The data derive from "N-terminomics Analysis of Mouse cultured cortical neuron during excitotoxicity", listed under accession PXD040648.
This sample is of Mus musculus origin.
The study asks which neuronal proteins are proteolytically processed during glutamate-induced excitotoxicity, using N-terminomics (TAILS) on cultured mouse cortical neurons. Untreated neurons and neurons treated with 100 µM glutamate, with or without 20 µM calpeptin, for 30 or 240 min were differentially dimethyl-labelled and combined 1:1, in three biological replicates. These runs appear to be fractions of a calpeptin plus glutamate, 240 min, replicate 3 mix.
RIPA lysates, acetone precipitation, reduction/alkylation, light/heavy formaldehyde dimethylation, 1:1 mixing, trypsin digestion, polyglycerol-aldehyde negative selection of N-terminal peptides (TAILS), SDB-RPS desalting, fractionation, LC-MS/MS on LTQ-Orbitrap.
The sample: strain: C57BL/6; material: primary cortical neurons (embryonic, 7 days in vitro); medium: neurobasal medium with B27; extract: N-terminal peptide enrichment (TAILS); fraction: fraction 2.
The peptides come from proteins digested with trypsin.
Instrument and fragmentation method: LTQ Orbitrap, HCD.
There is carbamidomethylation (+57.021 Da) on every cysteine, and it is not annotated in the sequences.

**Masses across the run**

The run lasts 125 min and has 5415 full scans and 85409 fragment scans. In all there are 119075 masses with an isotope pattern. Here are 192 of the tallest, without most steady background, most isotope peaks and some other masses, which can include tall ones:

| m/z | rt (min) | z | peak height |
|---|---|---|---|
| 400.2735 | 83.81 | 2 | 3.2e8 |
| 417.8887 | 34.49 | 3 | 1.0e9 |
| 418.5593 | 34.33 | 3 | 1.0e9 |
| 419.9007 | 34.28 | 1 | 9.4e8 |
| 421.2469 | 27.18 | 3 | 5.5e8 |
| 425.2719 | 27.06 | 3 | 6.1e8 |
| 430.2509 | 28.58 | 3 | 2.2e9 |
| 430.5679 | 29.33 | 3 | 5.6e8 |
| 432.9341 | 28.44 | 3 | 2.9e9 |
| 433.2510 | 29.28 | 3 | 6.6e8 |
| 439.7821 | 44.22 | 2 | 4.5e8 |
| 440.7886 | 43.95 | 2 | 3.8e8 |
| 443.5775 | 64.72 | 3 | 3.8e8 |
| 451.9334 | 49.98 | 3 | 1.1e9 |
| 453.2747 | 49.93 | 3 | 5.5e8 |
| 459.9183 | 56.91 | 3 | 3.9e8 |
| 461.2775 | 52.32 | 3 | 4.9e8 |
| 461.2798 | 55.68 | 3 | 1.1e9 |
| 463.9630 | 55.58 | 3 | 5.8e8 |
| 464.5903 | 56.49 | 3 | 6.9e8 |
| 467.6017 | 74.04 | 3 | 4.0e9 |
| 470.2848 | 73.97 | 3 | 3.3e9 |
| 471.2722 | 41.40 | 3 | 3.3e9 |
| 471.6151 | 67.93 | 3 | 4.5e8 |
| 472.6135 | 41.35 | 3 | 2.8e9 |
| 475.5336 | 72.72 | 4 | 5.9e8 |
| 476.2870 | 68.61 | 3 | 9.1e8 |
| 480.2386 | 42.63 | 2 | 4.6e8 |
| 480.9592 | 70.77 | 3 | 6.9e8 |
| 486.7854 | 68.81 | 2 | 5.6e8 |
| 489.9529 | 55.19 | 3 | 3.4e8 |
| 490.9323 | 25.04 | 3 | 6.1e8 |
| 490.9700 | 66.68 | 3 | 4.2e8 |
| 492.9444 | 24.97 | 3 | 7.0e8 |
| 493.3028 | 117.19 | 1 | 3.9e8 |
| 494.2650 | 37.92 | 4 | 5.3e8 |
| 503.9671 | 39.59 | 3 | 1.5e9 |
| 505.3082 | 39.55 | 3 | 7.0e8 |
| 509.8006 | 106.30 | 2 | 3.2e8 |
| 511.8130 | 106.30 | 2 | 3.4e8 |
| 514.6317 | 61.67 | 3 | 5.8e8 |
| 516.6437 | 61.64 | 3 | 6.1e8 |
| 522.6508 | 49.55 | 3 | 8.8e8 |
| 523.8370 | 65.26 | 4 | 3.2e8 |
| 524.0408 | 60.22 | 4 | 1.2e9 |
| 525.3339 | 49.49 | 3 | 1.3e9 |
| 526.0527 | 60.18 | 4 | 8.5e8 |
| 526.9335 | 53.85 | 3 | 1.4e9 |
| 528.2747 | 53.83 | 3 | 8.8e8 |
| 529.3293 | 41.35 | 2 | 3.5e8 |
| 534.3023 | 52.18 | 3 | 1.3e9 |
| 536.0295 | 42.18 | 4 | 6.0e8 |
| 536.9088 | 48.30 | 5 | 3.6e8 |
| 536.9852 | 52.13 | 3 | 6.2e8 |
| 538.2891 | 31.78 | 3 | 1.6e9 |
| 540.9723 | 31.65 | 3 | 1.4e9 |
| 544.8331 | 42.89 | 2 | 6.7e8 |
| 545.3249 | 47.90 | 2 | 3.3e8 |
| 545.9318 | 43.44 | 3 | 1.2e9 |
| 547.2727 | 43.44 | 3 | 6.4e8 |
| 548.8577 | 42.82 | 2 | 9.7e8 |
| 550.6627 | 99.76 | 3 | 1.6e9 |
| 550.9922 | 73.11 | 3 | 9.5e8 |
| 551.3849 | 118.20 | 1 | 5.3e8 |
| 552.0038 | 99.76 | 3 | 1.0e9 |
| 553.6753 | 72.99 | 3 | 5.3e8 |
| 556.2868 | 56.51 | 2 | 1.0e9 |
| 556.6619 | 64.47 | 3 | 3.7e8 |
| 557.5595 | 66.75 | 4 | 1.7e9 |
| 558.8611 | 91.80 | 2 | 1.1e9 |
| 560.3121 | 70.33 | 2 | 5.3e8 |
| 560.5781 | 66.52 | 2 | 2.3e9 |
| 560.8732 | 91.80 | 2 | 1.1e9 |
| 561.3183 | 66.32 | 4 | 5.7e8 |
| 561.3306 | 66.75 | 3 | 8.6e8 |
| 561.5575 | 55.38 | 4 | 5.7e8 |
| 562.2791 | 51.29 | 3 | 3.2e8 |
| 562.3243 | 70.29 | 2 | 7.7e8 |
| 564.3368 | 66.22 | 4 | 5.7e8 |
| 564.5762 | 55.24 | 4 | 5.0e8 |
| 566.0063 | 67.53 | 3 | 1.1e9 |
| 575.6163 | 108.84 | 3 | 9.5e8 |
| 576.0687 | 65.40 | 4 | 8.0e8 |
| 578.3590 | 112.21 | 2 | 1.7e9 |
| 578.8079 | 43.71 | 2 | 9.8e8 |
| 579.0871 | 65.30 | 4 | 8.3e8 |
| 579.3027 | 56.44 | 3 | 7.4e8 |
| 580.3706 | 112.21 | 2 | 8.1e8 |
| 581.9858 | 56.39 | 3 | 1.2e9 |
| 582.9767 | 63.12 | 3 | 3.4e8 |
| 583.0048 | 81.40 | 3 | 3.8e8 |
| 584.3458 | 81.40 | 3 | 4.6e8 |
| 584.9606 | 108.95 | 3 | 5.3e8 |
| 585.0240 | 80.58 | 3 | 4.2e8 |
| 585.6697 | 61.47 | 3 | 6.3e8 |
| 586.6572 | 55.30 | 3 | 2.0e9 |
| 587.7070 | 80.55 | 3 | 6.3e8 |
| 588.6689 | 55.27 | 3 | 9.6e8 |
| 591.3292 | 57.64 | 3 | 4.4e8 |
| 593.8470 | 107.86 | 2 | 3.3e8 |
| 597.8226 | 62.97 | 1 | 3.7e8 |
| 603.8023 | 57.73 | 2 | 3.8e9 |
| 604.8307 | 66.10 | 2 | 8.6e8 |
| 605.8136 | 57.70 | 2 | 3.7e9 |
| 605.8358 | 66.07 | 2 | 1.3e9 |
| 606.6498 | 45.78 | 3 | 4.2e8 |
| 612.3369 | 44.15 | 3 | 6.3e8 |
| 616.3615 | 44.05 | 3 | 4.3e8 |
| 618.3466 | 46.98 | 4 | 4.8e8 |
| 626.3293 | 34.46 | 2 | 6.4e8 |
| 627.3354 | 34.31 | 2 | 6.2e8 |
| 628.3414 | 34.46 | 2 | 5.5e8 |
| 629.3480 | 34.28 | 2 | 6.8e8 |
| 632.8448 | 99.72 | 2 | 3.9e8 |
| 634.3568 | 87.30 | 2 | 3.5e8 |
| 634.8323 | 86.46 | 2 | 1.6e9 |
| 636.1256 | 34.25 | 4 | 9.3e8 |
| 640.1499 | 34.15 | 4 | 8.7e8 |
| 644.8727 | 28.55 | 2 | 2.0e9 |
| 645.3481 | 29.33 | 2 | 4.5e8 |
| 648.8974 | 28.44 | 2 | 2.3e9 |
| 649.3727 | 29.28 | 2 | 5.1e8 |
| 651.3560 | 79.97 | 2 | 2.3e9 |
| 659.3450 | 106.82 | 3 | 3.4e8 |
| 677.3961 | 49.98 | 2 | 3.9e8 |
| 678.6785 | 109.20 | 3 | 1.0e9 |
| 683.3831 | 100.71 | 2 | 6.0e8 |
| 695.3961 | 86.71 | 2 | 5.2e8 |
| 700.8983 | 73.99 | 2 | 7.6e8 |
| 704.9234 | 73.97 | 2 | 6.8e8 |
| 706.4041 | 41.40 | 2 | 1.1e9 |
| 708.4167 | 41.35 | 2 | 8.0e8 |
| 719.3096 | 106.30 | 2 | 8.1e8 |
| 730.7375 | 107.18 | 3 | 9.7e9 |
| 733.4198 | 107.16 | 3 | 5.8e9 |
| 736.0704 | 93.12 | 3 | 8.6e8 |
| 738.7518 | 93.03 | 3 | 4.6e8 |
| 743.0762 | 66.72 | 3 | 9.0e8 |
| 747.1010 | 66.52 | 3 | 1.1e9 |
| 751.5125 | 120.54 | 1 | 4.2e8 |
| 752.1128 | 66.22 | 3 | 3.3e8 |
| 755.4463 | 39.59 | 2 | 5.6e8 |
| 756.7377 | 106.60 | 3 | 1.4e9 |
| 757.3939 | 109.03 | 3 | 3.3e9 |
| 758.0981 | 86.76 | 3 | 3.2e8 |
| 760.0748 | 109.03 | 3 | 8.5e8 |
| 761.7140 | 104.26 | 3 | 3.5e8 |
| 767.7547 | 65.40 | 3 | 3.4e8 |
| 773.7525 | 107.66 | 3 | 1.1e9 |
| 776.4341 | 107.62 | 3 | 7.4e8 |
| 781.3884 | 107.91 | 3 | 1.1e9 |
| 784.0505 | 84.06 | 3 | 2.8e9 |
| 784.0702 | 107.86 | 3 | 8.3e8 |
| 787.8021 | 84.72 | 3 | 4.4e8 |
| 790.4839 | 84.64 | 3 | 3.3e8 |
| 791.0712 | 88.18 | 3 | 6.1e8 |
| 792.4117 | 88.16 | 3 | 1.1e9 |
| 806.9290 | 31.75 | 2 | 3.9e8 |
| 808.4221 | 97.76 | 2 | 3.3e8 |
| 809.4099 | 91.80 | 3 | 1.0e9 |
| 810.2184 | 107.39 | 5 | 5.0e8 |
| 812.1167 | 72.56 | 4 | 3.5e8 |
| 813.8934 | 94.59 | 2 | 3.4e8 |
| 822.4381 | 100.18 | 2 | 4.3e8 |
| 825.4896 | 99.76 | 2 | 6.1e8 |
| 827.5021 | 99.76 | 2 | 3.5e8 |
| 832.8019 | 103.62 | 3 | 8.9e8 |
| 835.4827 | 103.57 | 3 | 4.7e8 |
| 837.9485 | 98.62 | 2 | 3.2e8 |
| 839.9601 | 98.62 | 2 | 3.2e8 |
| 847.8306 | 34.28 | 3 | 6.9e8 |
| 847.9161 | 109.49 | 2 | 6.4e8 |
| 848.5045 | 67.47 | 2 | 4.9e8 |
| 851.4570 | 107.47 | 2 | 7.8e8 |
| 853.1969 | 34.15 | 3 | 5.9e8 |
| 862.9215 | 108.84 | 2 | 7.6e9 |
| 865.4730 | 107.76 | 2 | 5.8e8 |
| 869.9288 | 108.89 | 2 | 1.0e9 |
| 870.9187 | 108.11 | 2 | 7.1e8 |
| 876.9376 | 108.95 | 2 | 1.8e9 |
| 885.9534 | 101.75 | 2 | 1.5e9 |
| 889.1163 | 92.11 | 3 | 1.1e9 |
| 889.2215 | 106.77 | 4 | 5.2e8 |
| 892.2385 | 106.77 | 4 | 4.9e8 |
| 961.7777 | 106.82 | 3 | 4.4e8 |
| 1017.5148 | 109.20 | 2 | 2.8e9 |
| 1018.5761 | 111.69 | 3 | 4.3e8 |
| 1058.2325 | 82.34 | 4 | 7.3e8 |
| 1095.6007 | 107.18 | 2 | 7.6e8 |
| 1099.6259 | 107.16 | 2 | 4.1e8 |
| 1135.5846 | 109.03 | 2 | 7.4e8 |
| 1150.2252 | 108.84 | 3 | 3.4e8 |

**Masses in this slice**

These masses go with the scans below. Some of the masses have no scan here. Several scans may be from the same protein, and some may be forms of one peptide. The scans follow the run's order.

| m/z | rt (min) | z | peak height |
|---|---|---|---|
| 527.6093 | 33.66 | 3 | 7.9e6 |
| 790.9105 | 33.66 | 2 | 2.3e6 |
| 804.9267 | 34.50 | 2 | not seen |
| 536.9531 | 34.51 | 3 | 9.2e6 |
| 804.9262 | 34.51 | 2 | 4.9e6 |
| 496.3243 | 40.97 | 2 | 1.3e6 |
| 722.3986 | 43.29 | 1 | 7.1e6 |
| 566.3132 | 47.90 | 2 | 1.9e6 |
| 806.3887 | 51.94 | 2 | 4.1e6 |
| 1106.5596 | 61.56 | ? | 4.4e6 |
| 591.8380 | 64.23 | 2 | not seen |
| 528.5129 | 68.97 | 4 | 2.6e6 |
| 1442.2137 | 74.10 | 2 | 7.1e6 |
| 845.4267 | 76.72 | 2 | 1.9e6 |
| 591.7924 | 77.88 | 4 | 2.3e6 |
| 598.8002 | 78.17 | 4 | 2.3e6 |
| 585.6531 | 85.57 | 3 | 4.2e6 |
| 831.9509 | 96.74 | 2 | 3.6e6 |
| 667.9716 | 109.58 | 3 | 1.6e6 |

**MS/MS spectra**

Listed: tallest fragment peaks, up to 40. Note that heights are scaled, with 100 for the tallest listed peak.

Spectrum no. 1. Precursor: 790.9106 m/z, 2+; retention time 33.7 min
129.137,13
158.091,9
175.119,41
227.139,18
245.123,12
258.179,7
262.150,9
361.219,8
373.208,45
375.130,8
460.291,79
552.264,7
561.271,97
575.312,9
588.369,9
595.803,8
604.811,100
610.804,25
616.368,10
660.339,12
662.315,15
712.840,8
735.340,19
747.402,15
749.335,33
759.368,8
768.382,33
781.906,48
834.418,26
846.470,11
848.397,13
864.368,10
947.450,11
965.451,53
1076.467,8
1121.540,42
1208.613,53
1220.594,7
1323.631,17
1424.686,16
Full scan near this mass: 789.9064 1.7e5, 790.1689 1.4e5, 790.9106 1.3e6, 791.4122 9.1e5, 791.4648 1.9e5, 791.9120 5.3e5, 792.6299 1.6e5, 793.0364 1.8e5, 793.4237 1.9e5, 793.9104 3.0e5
Candidates:
#1 (+28.03)-KTDSK(+28.03)MVCDVVSR (90%)
Protein: Guanine nucleotide-binding protein G(o) subunit alpha (Gnao1, P18872)
Peak identities: a1 at 129.137, y1-NH3 at 158.091, y1 at 175.119, y2-NH3 at 245.123, b2 at 258.179, y2 at 262.150, y3 at 361.219, b3 at 373.208, internal VCD at 375.130, y4 at 460.291, b9-H2O²⁺ at 552.264, b9²⁺ at 561.271, y5 at 575.312, a5 at 588.369, y10-H2O²⁺ at 595.803, y10²⁺ at 604.811, b10²⁺ at 610.804, b5 at 616.368, b11²⁺ at 660.339, y11²⁺ at 662.315, y12²⁺ at 712.840, y6 at 735.340, b6 at 747.402, precursor-H2O²⁺ at 781.906, y7 at 834.418, b7 at 846.470, y8-H2O at 947.450, y8 at 965.451, b9 at 1121.540, y10 at 1208.613, b10 at 1220.594, y11 at 1323.631, y12 at 1424.686

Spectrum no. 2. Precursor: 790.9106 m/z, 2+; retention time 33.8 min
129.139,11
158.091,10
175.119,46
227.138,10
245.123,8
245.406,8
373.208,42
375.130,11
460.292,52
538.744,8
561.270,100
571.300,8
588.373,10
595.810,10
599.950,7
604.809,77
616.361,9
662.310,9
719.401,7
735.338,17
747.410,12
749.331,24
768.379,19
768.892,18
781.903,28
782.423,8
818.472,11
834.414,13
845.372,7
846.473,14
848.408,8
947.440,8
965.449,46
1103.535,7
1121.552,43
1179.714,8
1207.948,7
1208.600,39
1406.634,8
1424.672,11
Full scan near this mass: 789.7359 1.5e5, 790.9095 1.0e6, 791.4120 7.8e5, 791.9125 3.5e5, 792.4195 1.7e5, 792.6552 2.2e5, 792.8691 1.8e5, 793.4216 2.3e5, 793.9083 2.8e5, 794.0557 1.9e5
The same precursor as scan 1 and at about the same time. Shared peaks include that scan's y1, y4, y6, y7, y8, y10, y10²⁺ and y12.
Candidates:
#1 (+28.03)-KTDSK(+28.03)MVCDVVSR (85%)
#2 something unlisted (15%)
Protein: Guanine nucleotide-binding protein G(o) subunit alpha (Gnao1, P18872)
Peak identities: a1 at 129.139, y1-NH3 at 158.091, y1 at 175.119, y2-NH3 at 245.123, b3 at 373.208, internal VCD at 375.130, y4 at 460.292, b9²⁺ at 561.270, a5 at 588.373, y10-H2O²⁺ at 595.810, y10²⁺ at 604.809, b5 at 616.361, y6 at 735.338, b6 at 747.410, precursor-H2O²⁺ at 781.903, y7 at 834.414, b7 at 846.473, y8-H2O at 947.440, y8 at 965.449, b9-H2O at 1103.535, b9 at 1121.552, y10 at 1208.600, y12 at 1424.672

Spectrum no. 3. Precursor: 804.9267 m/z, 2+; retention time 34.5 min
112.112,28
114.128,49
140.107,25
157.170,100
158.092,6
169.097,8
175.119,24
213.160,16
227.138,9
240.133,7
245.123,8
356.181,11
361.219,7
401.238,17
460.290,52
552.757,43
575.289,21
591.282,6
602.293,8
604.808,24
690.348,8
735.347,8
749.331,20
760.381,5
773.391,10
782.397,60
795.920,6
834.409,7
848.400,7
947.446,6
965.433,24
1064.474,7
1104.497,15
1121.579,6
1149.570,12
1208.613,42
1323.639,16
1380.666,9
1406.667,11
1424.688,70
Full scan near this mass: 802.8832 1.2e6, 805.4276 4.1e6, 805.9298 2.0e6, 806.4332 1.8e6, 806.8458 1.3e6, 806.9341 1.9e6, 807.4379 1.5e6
Compared with scan 1, the neutral mass is about 28.03 Da heavier. Recurring here: scan 1's y3, y4, y6, y7, y10, y10²⁺, y11 and y12. Shifted by that mass, divided by the ion's charge: scan 1's b3 to 401.238, b9 to 1149.570, b9²⁺ to 575.289.
Candidates:
#1 (+28.03)-K(+28.03)TDSK(+28.03)MVCDVVSR (90%)
Protein: Guanine nucleotide-binding protein G(o) subunit alpha (Gnao1, P18872)
Peak identities: a1 at 157.170, y1-NH3 at 158.092, y1 at 175.119, y2-NH3 at 245.123, y3 at 361.219, b3 at 401.238, y4 at 460.290, b9²⁺ at 575.289, y10²⁺ at 604.808, y6 at 735.347, precursor-H2O²⁺ at 795.920, y7 at 834.409, y8-H2O at 947.446, y9 at 1121.579, b9 at 1149.570, y10 at 1208.613, y11 at 1323.639, y12-H2O at 1406.667, y12 at 1424.688

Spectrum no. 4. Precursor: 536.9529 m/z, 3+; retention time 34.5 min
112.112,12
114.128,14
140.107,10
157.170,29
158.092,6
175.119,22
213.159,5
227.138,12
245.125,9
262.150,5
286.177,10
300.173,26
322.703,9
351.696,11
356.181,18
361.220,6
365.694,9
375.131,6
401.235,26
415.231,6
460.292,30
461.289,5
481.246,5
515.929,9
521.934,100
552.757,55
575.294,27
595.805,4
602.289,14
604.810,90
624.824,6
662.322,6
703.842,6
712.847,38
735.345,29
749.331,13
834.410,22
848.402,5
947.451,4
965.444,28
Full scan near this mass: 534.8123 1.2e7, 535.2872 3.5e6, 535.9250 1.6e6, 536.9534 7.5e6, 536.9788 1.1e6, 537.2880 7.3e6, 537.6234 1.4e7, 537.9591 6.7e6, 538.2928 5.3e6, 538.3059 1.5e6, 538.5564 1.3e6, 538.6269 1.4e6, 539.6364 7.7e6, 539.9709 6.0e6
The same neutral mass as scan 3, in a different charge state and at about the same time. The peaks in common include that scan's b3, b9²⁺, y1, y3, y4, y6, y7 and y10²⁺.
Candidates:
#1 (+28.03)-K(+28.03)TDSK(+28.03)MVCDVVSR (90%)
Protein: Guanine nucleotide-binding protein G(o) subunit alpha (Gnao1, P18872)
Peak identities: a1 at 157.170, y1-NH3 at 158.092, y1 at 175.119, y2-NH3 at 245.125, y2 at 262.150, internal VVS at 286.177, b5²⁺ at 322.703, y3 at 361.220, internal VCD at 375.131, b3 at 401.235, y4 at 460.292, b9²⁺ at 575.294, y10-H2O²⁺ at 595.805, y10²⁺ at 604.810, b10²⁺ at 624.824, y11²⁺ at 662.322, y12-H2O²⁺ at 703.842, y12²⁺ at 712.847, y6 at 735.345, y7 at 834.410, y8-H2O at 947.451, y8 at 965.444

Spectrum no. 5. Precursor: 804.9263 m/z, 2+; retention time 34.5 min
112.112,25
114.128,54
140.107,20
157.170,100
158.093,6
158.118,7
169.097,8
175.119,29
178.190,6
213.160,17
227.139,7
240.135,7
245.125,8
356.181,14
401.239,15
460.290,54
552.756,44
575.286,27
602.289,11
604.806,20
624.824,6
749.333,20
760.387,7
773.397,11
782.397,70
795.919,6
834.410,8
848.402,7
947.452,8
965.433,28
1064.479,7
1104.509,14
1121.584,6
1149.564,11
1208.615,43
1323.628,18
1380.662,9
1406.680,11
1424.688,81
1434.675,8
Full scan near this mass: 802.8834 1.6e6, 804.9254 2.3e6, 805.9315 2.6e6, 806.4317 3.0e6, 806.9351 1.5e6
Same precursor as scan 3 and at about the same time. Shared peaks include that scan's y1, y4, y7, y9, y10, y10²⁺, y11 and y12.
Candidates:
#1 (+28.03)-K(+28.03)TDSK(+28.03)MVCDVVSR (90%)
Protein: Guanine nucleotide-binding protein G(o) subunit alpha (Gnao1, P18872)
Peak identities: a1 at 157.170, y1-NH3 at 158.093, y1 at 175.119, y2-NH3 at 245.125, b3 at 401.239, y4 at 460.290, b9²⁺ at 575.286, y10²⁺ at 604.806, b10²⁺ at 624.824, precursor-H2O²⁺ at 795.919, y7 at 834.410, y8-H2O at 947.452, y9 at 1121.584, b9 at 1149.564, y10 at 1208.615, y11 at 1323.628, y12-H2O at 1406.680, y12 at 1424.688

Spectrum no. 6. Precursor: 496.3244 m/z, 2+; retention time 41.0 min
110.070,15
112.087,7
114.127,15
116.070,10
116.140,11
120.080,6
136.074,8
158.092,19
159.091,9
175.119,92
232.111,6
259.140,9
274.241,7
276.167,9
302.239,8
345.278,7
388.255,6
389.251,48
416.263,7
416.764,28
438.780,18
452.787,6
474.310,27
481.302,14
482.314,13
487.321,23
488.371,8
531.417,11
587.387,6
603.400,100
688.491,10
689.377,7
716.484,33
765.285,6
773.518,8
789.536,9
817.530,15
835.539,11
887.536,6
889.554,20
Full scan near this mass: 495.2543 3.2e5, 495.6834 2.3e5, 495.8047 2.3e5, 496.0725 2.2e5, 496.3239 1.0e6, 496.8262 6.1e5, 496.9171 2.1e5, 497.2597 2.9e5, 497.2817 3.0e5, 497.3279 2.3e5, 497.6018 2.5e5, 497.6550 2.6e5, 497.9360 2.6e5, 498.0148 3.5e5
Candidates: unidentified

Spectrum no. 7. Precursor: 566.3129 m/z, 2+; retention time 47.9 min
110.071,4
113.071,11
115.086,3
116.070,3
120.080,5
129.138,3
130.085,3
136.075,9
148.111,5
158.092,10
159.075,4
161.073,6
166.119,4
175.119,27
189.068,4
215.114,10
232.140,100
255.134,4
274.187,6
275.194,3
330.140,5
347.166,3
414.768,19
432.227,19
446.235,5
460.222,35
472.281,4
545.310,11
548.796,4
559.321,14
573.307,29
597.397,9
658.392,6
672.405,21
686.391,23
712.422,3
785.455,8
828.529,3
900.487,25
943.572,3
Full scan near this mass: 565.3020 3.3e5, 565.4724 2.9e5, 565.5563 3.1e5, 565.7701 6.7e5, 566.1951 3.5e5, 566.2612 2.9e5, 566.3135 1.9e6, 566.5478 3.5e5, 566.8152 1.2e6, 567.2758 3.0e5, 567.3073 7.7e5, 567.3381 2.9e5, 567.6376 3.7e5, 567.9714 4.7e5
Candidates:
#1 GMDK(+28.03)LIVDGR (90%)
Protein: T-complex protein 1 subunit eta (Cct7, P80313)
Peak identities: y1-NH3 at 158.092, a2 at 161.073, y1 at 175.119, b2 at 189.068, y2-NH3 at 215.114, y2 at 232.140, y3-NH3 at 330.140, y3 at 347.166, y7²⁺ at 414.768, a4 at 432.227, y4 at 446.235, b4 at 460.222, y8²⁺ at 472.281, a5 at 545.310, y5 at 559.321, b5 at 573.307, a6 at 658.392, y6 at 672.405, b6 at 686.391, b7 at 785.455, y7 at 828.529, b8 at 900.487

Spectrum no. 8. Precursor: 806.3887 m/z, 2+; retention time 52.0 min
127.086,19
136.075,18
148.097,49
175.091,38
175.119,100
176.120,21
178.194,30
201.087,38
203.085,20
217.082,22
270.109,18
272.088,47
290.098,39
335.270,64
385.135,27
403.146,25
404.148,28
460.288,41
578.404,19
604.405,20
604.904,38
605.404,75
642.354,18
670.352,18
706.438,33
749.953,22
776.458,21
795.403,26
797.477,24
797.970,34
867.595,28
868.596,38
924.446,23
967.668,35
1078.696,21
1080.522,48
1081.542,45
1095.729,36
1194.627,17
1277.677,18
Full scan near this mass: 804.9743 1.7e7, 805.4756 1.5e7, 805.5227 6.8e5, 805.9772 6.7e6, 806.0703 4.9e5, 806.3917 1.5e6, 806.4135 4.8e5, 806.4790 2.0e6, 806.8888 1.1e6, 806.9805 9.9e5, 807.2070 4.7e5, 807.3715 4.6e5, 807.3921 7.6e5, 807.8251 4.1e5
Candidates:
#1 AMDTLGVEYGDK(+28.03)ER (40%)
#2 something unlisted (60%)
Protein: Guanine nucleotide-binding protein G(o) subunit alpha (Gnao1, P18872), if the peptide is right
Peak identities: imm. Y at 136.075, a2 at 175.091, y1 at 175.119, b2 at 203.085, y3 at 460.288, y6 at 795.403, y7 at 924.446, y9 at 1080.522

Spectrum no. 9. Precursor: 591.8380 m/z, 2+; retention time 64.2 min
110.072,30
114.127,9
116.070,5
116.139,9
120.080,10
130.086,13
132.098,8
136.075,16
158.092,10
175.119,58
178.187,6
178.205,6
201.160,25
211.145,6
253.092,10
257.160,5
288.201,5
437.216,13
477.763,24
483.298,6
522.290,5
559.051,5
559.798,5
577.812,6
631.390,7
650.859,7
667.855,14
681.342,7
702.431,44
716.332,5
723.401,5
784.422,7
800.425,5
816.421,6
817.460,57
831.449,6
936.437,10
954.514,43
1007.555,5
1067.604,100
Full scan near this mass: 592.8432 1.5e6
Candidates:
#1 (+28.03)-SLHDAIMIVR (90%)
Protein: T-complex protein 1 subunit eta (Cct7, P80313)
Peak identities: imm. H at 110.072, b1 at 116.070, y1-NH3 at 158.092, y1 at 175.119, a2 at 201.160, b2-H2O at 211.145, internal HD at 253.092, y2-NH3 at 257.160, internal LHDA at 437.216, y8²⁺ at 477.763, y5 at 631.390, y6 at 702.431, y7-NH3 at 800.425, y7 at 817.460, y8 at 954.514, y9 at 1067.604

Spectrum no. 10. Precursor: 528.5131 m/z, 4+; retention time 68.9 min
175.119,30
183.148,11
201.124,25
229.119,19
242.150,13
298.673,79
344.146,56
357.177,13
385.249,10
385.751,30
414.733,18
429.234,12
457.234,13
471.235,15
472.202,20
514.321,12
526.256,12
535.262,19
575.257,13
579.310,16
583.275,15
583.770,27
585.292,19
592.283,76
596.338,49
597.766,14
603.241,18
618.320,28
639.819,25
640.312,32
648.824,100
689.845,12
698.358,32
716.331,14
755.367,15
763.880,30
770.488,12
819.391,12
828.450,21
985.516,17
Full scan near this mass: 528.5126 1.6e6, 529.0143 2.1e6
Candidates:
#1 IDDLQMVLNQTEDHRQR (99%)
Protein: V-type proton ATPase 116 kDa subunit a 1 (Atp6v0a1, Q9Z1G4)
Peak identities: y1 at 175.119, a2 at 201.124, b2 at 229.119, internal LQ at 242.150, y4²⁺ at 298.673, b3 at 344.146, y8³⁺ at 357.177, a4 at 429.234, b4 at 457.234, y7²⁺ at 471.235, internal DDLQ at 472.202, y8-H2O²⁺ at 526.256, y8²⁺ at 535.262, y4-NH3 at 579.310, y9-H2O²⁺ at 583.275, y9-NH3²⁺ at 583.770, b5 at 585.292, y9²⁺ at 592.283, y4 at 596.338, y10-H2O²⁺ at 639.819, y10-NH3²⁺ at 640.312, y10²⁺ at 648.824, y11-NH3²⁺ at 689.845, y11²⁺ at 698.358, b6 at 716.331, y12-NH3²⁺ at 755.367, y12²⁺ at 763.880, y13-NH3²⁺ at 819.391

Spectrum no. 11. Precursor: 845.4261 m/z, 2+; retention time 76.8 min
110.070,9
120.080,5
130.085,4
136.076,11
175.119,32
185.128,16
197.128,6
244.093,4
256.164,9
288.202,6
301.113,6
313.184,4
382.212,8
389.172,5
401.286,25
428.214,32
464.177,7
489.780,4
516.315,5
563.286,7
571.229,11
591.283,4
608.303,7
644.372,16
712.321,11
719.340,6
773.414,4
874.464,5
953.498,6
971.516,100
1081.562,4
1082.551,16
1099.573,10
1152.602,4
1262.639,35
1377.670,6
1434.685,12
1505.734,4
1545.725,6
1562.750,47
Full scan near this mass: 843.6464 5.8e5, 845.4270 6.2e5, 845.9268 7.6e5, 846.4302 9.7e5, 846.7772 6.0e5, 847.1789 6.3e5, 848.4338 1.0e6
Candidates: no reliable match

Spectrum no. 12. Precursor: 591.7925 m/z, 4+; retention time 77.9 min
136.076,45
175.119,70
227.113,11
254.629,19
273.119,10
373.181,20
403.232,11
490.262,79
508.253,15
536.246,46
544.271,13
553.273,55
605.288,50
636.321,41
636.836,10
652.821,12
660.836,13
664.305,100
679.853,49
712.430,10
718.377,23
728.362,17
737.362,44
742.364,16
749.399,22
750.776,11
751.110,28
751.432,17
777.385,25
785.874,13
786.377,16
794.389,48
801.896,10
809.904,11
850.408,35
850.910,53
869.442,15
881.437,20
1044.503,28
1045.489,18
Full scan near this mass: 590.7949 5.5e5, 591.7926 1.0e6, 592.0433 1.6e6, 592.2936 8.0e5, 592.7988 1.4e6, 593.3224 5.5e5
Candidates:
#1 SREYQLNDSAK(+28.03)YYLDSLDR (85%)
#2 something unlisted (15%)
Protein: Guanine nucleotide-binding protein G(o) subunit alpha (Gnao1, P18872)
Peak identities: imm. Y at 136.076, y1 at 175.119, b2-NH3 at 227.113, y2-NH3 at 273.119, b3 at 373.181, y3 at 403.232, y4 at 490.262, a4 at 508.253, b4 at 536.246, y5 at 605.288, b11²⁺ at 660.836, b5 at 664.305, y11²⁺ at 679.853, y6 at 718.377, y12-H2O²⁺ at 728.362, y12²⁺ at 737.362, b12²⁺ at 742.364, a6 at 749.399, b6 at 777.385, y13-NH3²⁺ at 785.874, y13-NH3²⁺ isotope at 786.377, y13²⁺ at 794.389, y7 at 881.437, y8 at 1044.503

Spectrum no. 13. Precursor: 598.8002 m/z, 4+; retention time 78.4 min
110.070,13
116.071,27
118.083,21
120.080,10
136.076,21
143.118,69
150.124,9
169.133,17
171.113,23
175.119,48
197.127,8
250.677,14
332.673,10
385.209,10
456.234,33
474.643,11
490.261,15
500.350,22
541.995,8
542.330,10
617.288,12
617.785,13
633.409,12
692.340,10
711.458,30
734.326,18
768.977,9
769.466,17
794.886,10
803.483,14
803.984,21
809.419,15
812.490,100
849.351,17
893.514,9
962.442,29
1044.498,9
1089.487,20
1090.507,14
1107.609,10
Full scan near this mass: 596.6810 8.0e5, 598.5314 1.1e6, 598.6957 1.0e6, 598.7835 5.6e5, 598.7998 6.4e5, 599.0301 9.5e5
Candidates:
#1 (+28.03)-SREYQLNDSAK(+28.03)YYLDSLDR (40%)
#2 something unlisted (60%)
Protein: Guanine nucleotide-binding protein G(o) subunit alpha (Gnao1, P18872), if the peptide is right
Peak identities: b1 at 116.071, imm. Y at 136.076, y1 at 175.119, y4 at 490.261, b5 at 692.340, y8 at 1044.498

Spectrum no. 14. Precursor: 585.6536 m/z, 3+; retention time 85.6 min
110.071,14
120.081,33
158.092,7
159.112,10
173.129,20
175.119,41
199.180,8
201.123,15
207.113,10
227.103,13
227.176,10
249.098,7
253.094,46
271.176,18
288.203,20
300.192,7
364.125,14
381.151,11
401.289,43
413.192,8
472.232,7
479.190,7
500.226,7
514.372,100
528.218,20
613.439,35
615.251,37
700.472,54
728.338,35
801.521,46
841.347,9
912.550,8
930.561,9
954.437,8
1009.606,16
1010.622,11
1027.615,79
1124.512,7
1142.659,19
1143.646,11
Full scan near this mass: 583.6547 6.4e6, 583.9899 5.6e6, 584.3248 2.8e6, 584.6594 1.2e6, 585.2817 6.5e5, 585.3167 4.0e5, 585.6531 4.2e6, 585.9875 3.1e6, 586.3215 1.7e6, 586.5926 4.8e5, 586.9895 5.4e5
Candidates:
#1 LSFQHDPETSVLILR (99%)
Protein: Neutral alpha-glucosidase AB (Ganab, Q8BHN3)
Peak identities: imm. H at 110.071, imm. F at 120.081, y1-NH3 at 158.092, a2 at 173.129, y1 at 175.119, internal LI-CO at 199.180, b2 at 201.123, internal PE at 227.103, internal LI at 227.176, internal HD at 253.094, y2-NH3 at 271.176, y2 at 288.203, internal SVL at 300.192, internal QHD at 381.151, y3 at 401.289, internal FQH at 413.192, internal HDPE at 479.190, internal SFQH at 500.226, y4 at 514.372, internal FQHD at 528.218, y5 at 613.439, y6 at 700.472, b6 at 728.338, y7 at 801.521, y8-H2O at 912.550, y8 at 930.561, b8 at 954.437, y9-H2O at 1009.606, y9 at 1027.615, b10-H2O at 1124.512

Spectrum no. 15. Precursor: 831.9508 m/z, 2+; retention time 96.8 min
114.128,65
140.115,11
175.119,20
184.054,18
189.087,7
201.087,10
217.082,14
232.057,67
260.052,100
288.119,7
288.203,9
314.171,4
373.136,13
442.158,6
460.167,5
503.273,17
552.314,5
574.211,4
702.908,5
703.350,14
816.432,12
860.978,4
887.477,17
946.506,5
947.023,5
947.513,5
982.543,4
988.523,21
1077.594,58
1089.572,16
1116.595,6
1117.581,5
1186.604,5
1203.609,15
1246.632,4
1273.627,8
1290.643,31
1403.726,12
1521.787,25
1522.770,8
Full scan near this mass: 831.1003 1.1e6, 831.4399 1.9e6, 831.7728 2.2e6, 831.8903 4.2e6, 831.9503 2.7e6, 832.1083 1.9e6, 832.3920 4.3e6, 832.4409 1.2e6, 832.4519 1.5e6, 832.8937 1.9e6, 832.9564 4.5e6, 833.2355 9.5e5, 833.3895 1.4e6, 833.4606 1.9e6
Candidates:
#1 (+28.03)-LTVEDPVTVEYITR (40%)
#2 something unlisted (60%)
Protein: Proteasome subunit alpha type-8 (Psma8, Q9CWH6) (or a close relative), if the peptide is right
Peak identities: a1 at 114.128, y1 at 175.119, y4 at 552.314, b9 at 982.543, y9 at 1077.594, y13 at 1521.787

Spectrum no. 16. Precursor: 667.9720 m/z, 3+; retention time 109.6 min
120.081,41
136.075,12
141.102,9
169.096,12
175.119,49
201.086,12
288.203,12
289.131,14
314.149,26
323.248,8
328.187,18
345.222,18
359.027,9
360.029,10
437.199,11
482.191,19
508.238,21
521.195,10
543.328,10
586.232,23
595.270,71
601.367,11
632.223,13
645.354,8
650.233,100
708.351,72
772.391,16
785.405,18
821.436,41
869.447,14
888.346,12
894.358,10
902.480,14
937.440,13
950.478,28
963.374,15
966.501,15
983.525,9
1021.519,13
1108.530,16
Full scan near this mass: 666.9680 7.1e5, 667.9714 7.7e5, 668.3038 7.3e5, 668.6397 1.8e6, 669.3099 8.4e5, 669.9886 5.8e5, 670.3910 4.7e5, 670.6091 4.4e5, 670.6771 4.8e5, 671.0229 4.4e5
Candidates: none found

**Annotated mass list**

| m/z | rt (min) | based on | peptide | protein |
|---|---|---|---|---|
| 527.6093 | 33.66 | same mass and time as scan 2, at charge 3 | (+28.03)-KTDSK(+28.03)MVCDVVSR | Gnao1 |
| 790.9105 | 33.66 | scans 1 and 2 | (+28.03)-KTDSK(+28.03)MVCDVVSR | Gnao1 |
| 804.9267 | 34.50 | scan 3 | (+28.03)-K(+28.03)TDSK(+28.03)MVCDVVSR | Gnao1 |
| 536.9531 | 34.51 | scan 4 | (+28.03)-K(+28.03)TDSK(+28.03)MVCDVVSR | Gnao1 |
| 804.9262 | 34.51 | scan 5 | (+28.03)-K(+28.03)TDSK(+28.03)MVCDVVSR | Gnao1 |
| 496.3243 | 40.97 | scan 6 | not assigned | - |
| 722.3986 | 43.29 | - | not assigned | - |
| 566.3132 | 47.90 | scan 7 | GMDK(+28.03)LIVDGR | Cct7 |
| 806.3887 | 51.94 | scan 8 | AMDTLGVEYGDK(+28.03)ER (only a guess) | Gnao1, if the peptide is right |
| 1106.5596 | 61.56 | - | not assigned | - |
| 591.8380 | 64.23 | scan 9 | (+28.03)-SLHDAIMIVR | Cct7 |
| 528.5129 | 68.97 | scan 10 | IDDLQMVLNQTEDHRQR | Atp6v0a1 |
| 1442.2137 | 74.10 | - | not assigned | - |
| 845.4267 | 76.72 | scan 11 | not assigned | - |
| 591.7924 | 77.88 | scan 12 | SREYQLNDSAK(+28.03)YYLDSLDR | Gnao1 |
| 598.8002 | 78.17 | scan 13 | (+28.03)-SREYQLNDSAK(+28.03)YYLDSLDR (only a guess) | Gnao1, if the peptide is right |
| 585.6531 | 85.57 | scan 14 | LSFQHDPETSVLILR | Ganab |
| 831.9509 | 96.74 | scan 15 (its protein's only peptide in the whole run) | (+28.03)-LTVEDPVTVEYITR (only a guess) | Psma8 (or a close relative), if the peptide is right (rests on one peptide) |
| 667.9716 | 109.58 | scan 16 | not assigned | - |

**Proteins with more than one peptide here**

- Scans 1, 2, 3, 4, 5 and 12: 2 peptides of Guanine nucleotide-binding protein G(o) subunit alpha (Gnao1, P18872). These scans cover residues 101-113 and 144-162 of its 354 residues. Scans 8 and 13 may belong here too.
- Scans 7 and 9: 2 peptides of T-complex protein 1 subunit eta (Cct7, P80313). These scans cover residues 44-53 and 388-397 of its 544 residues.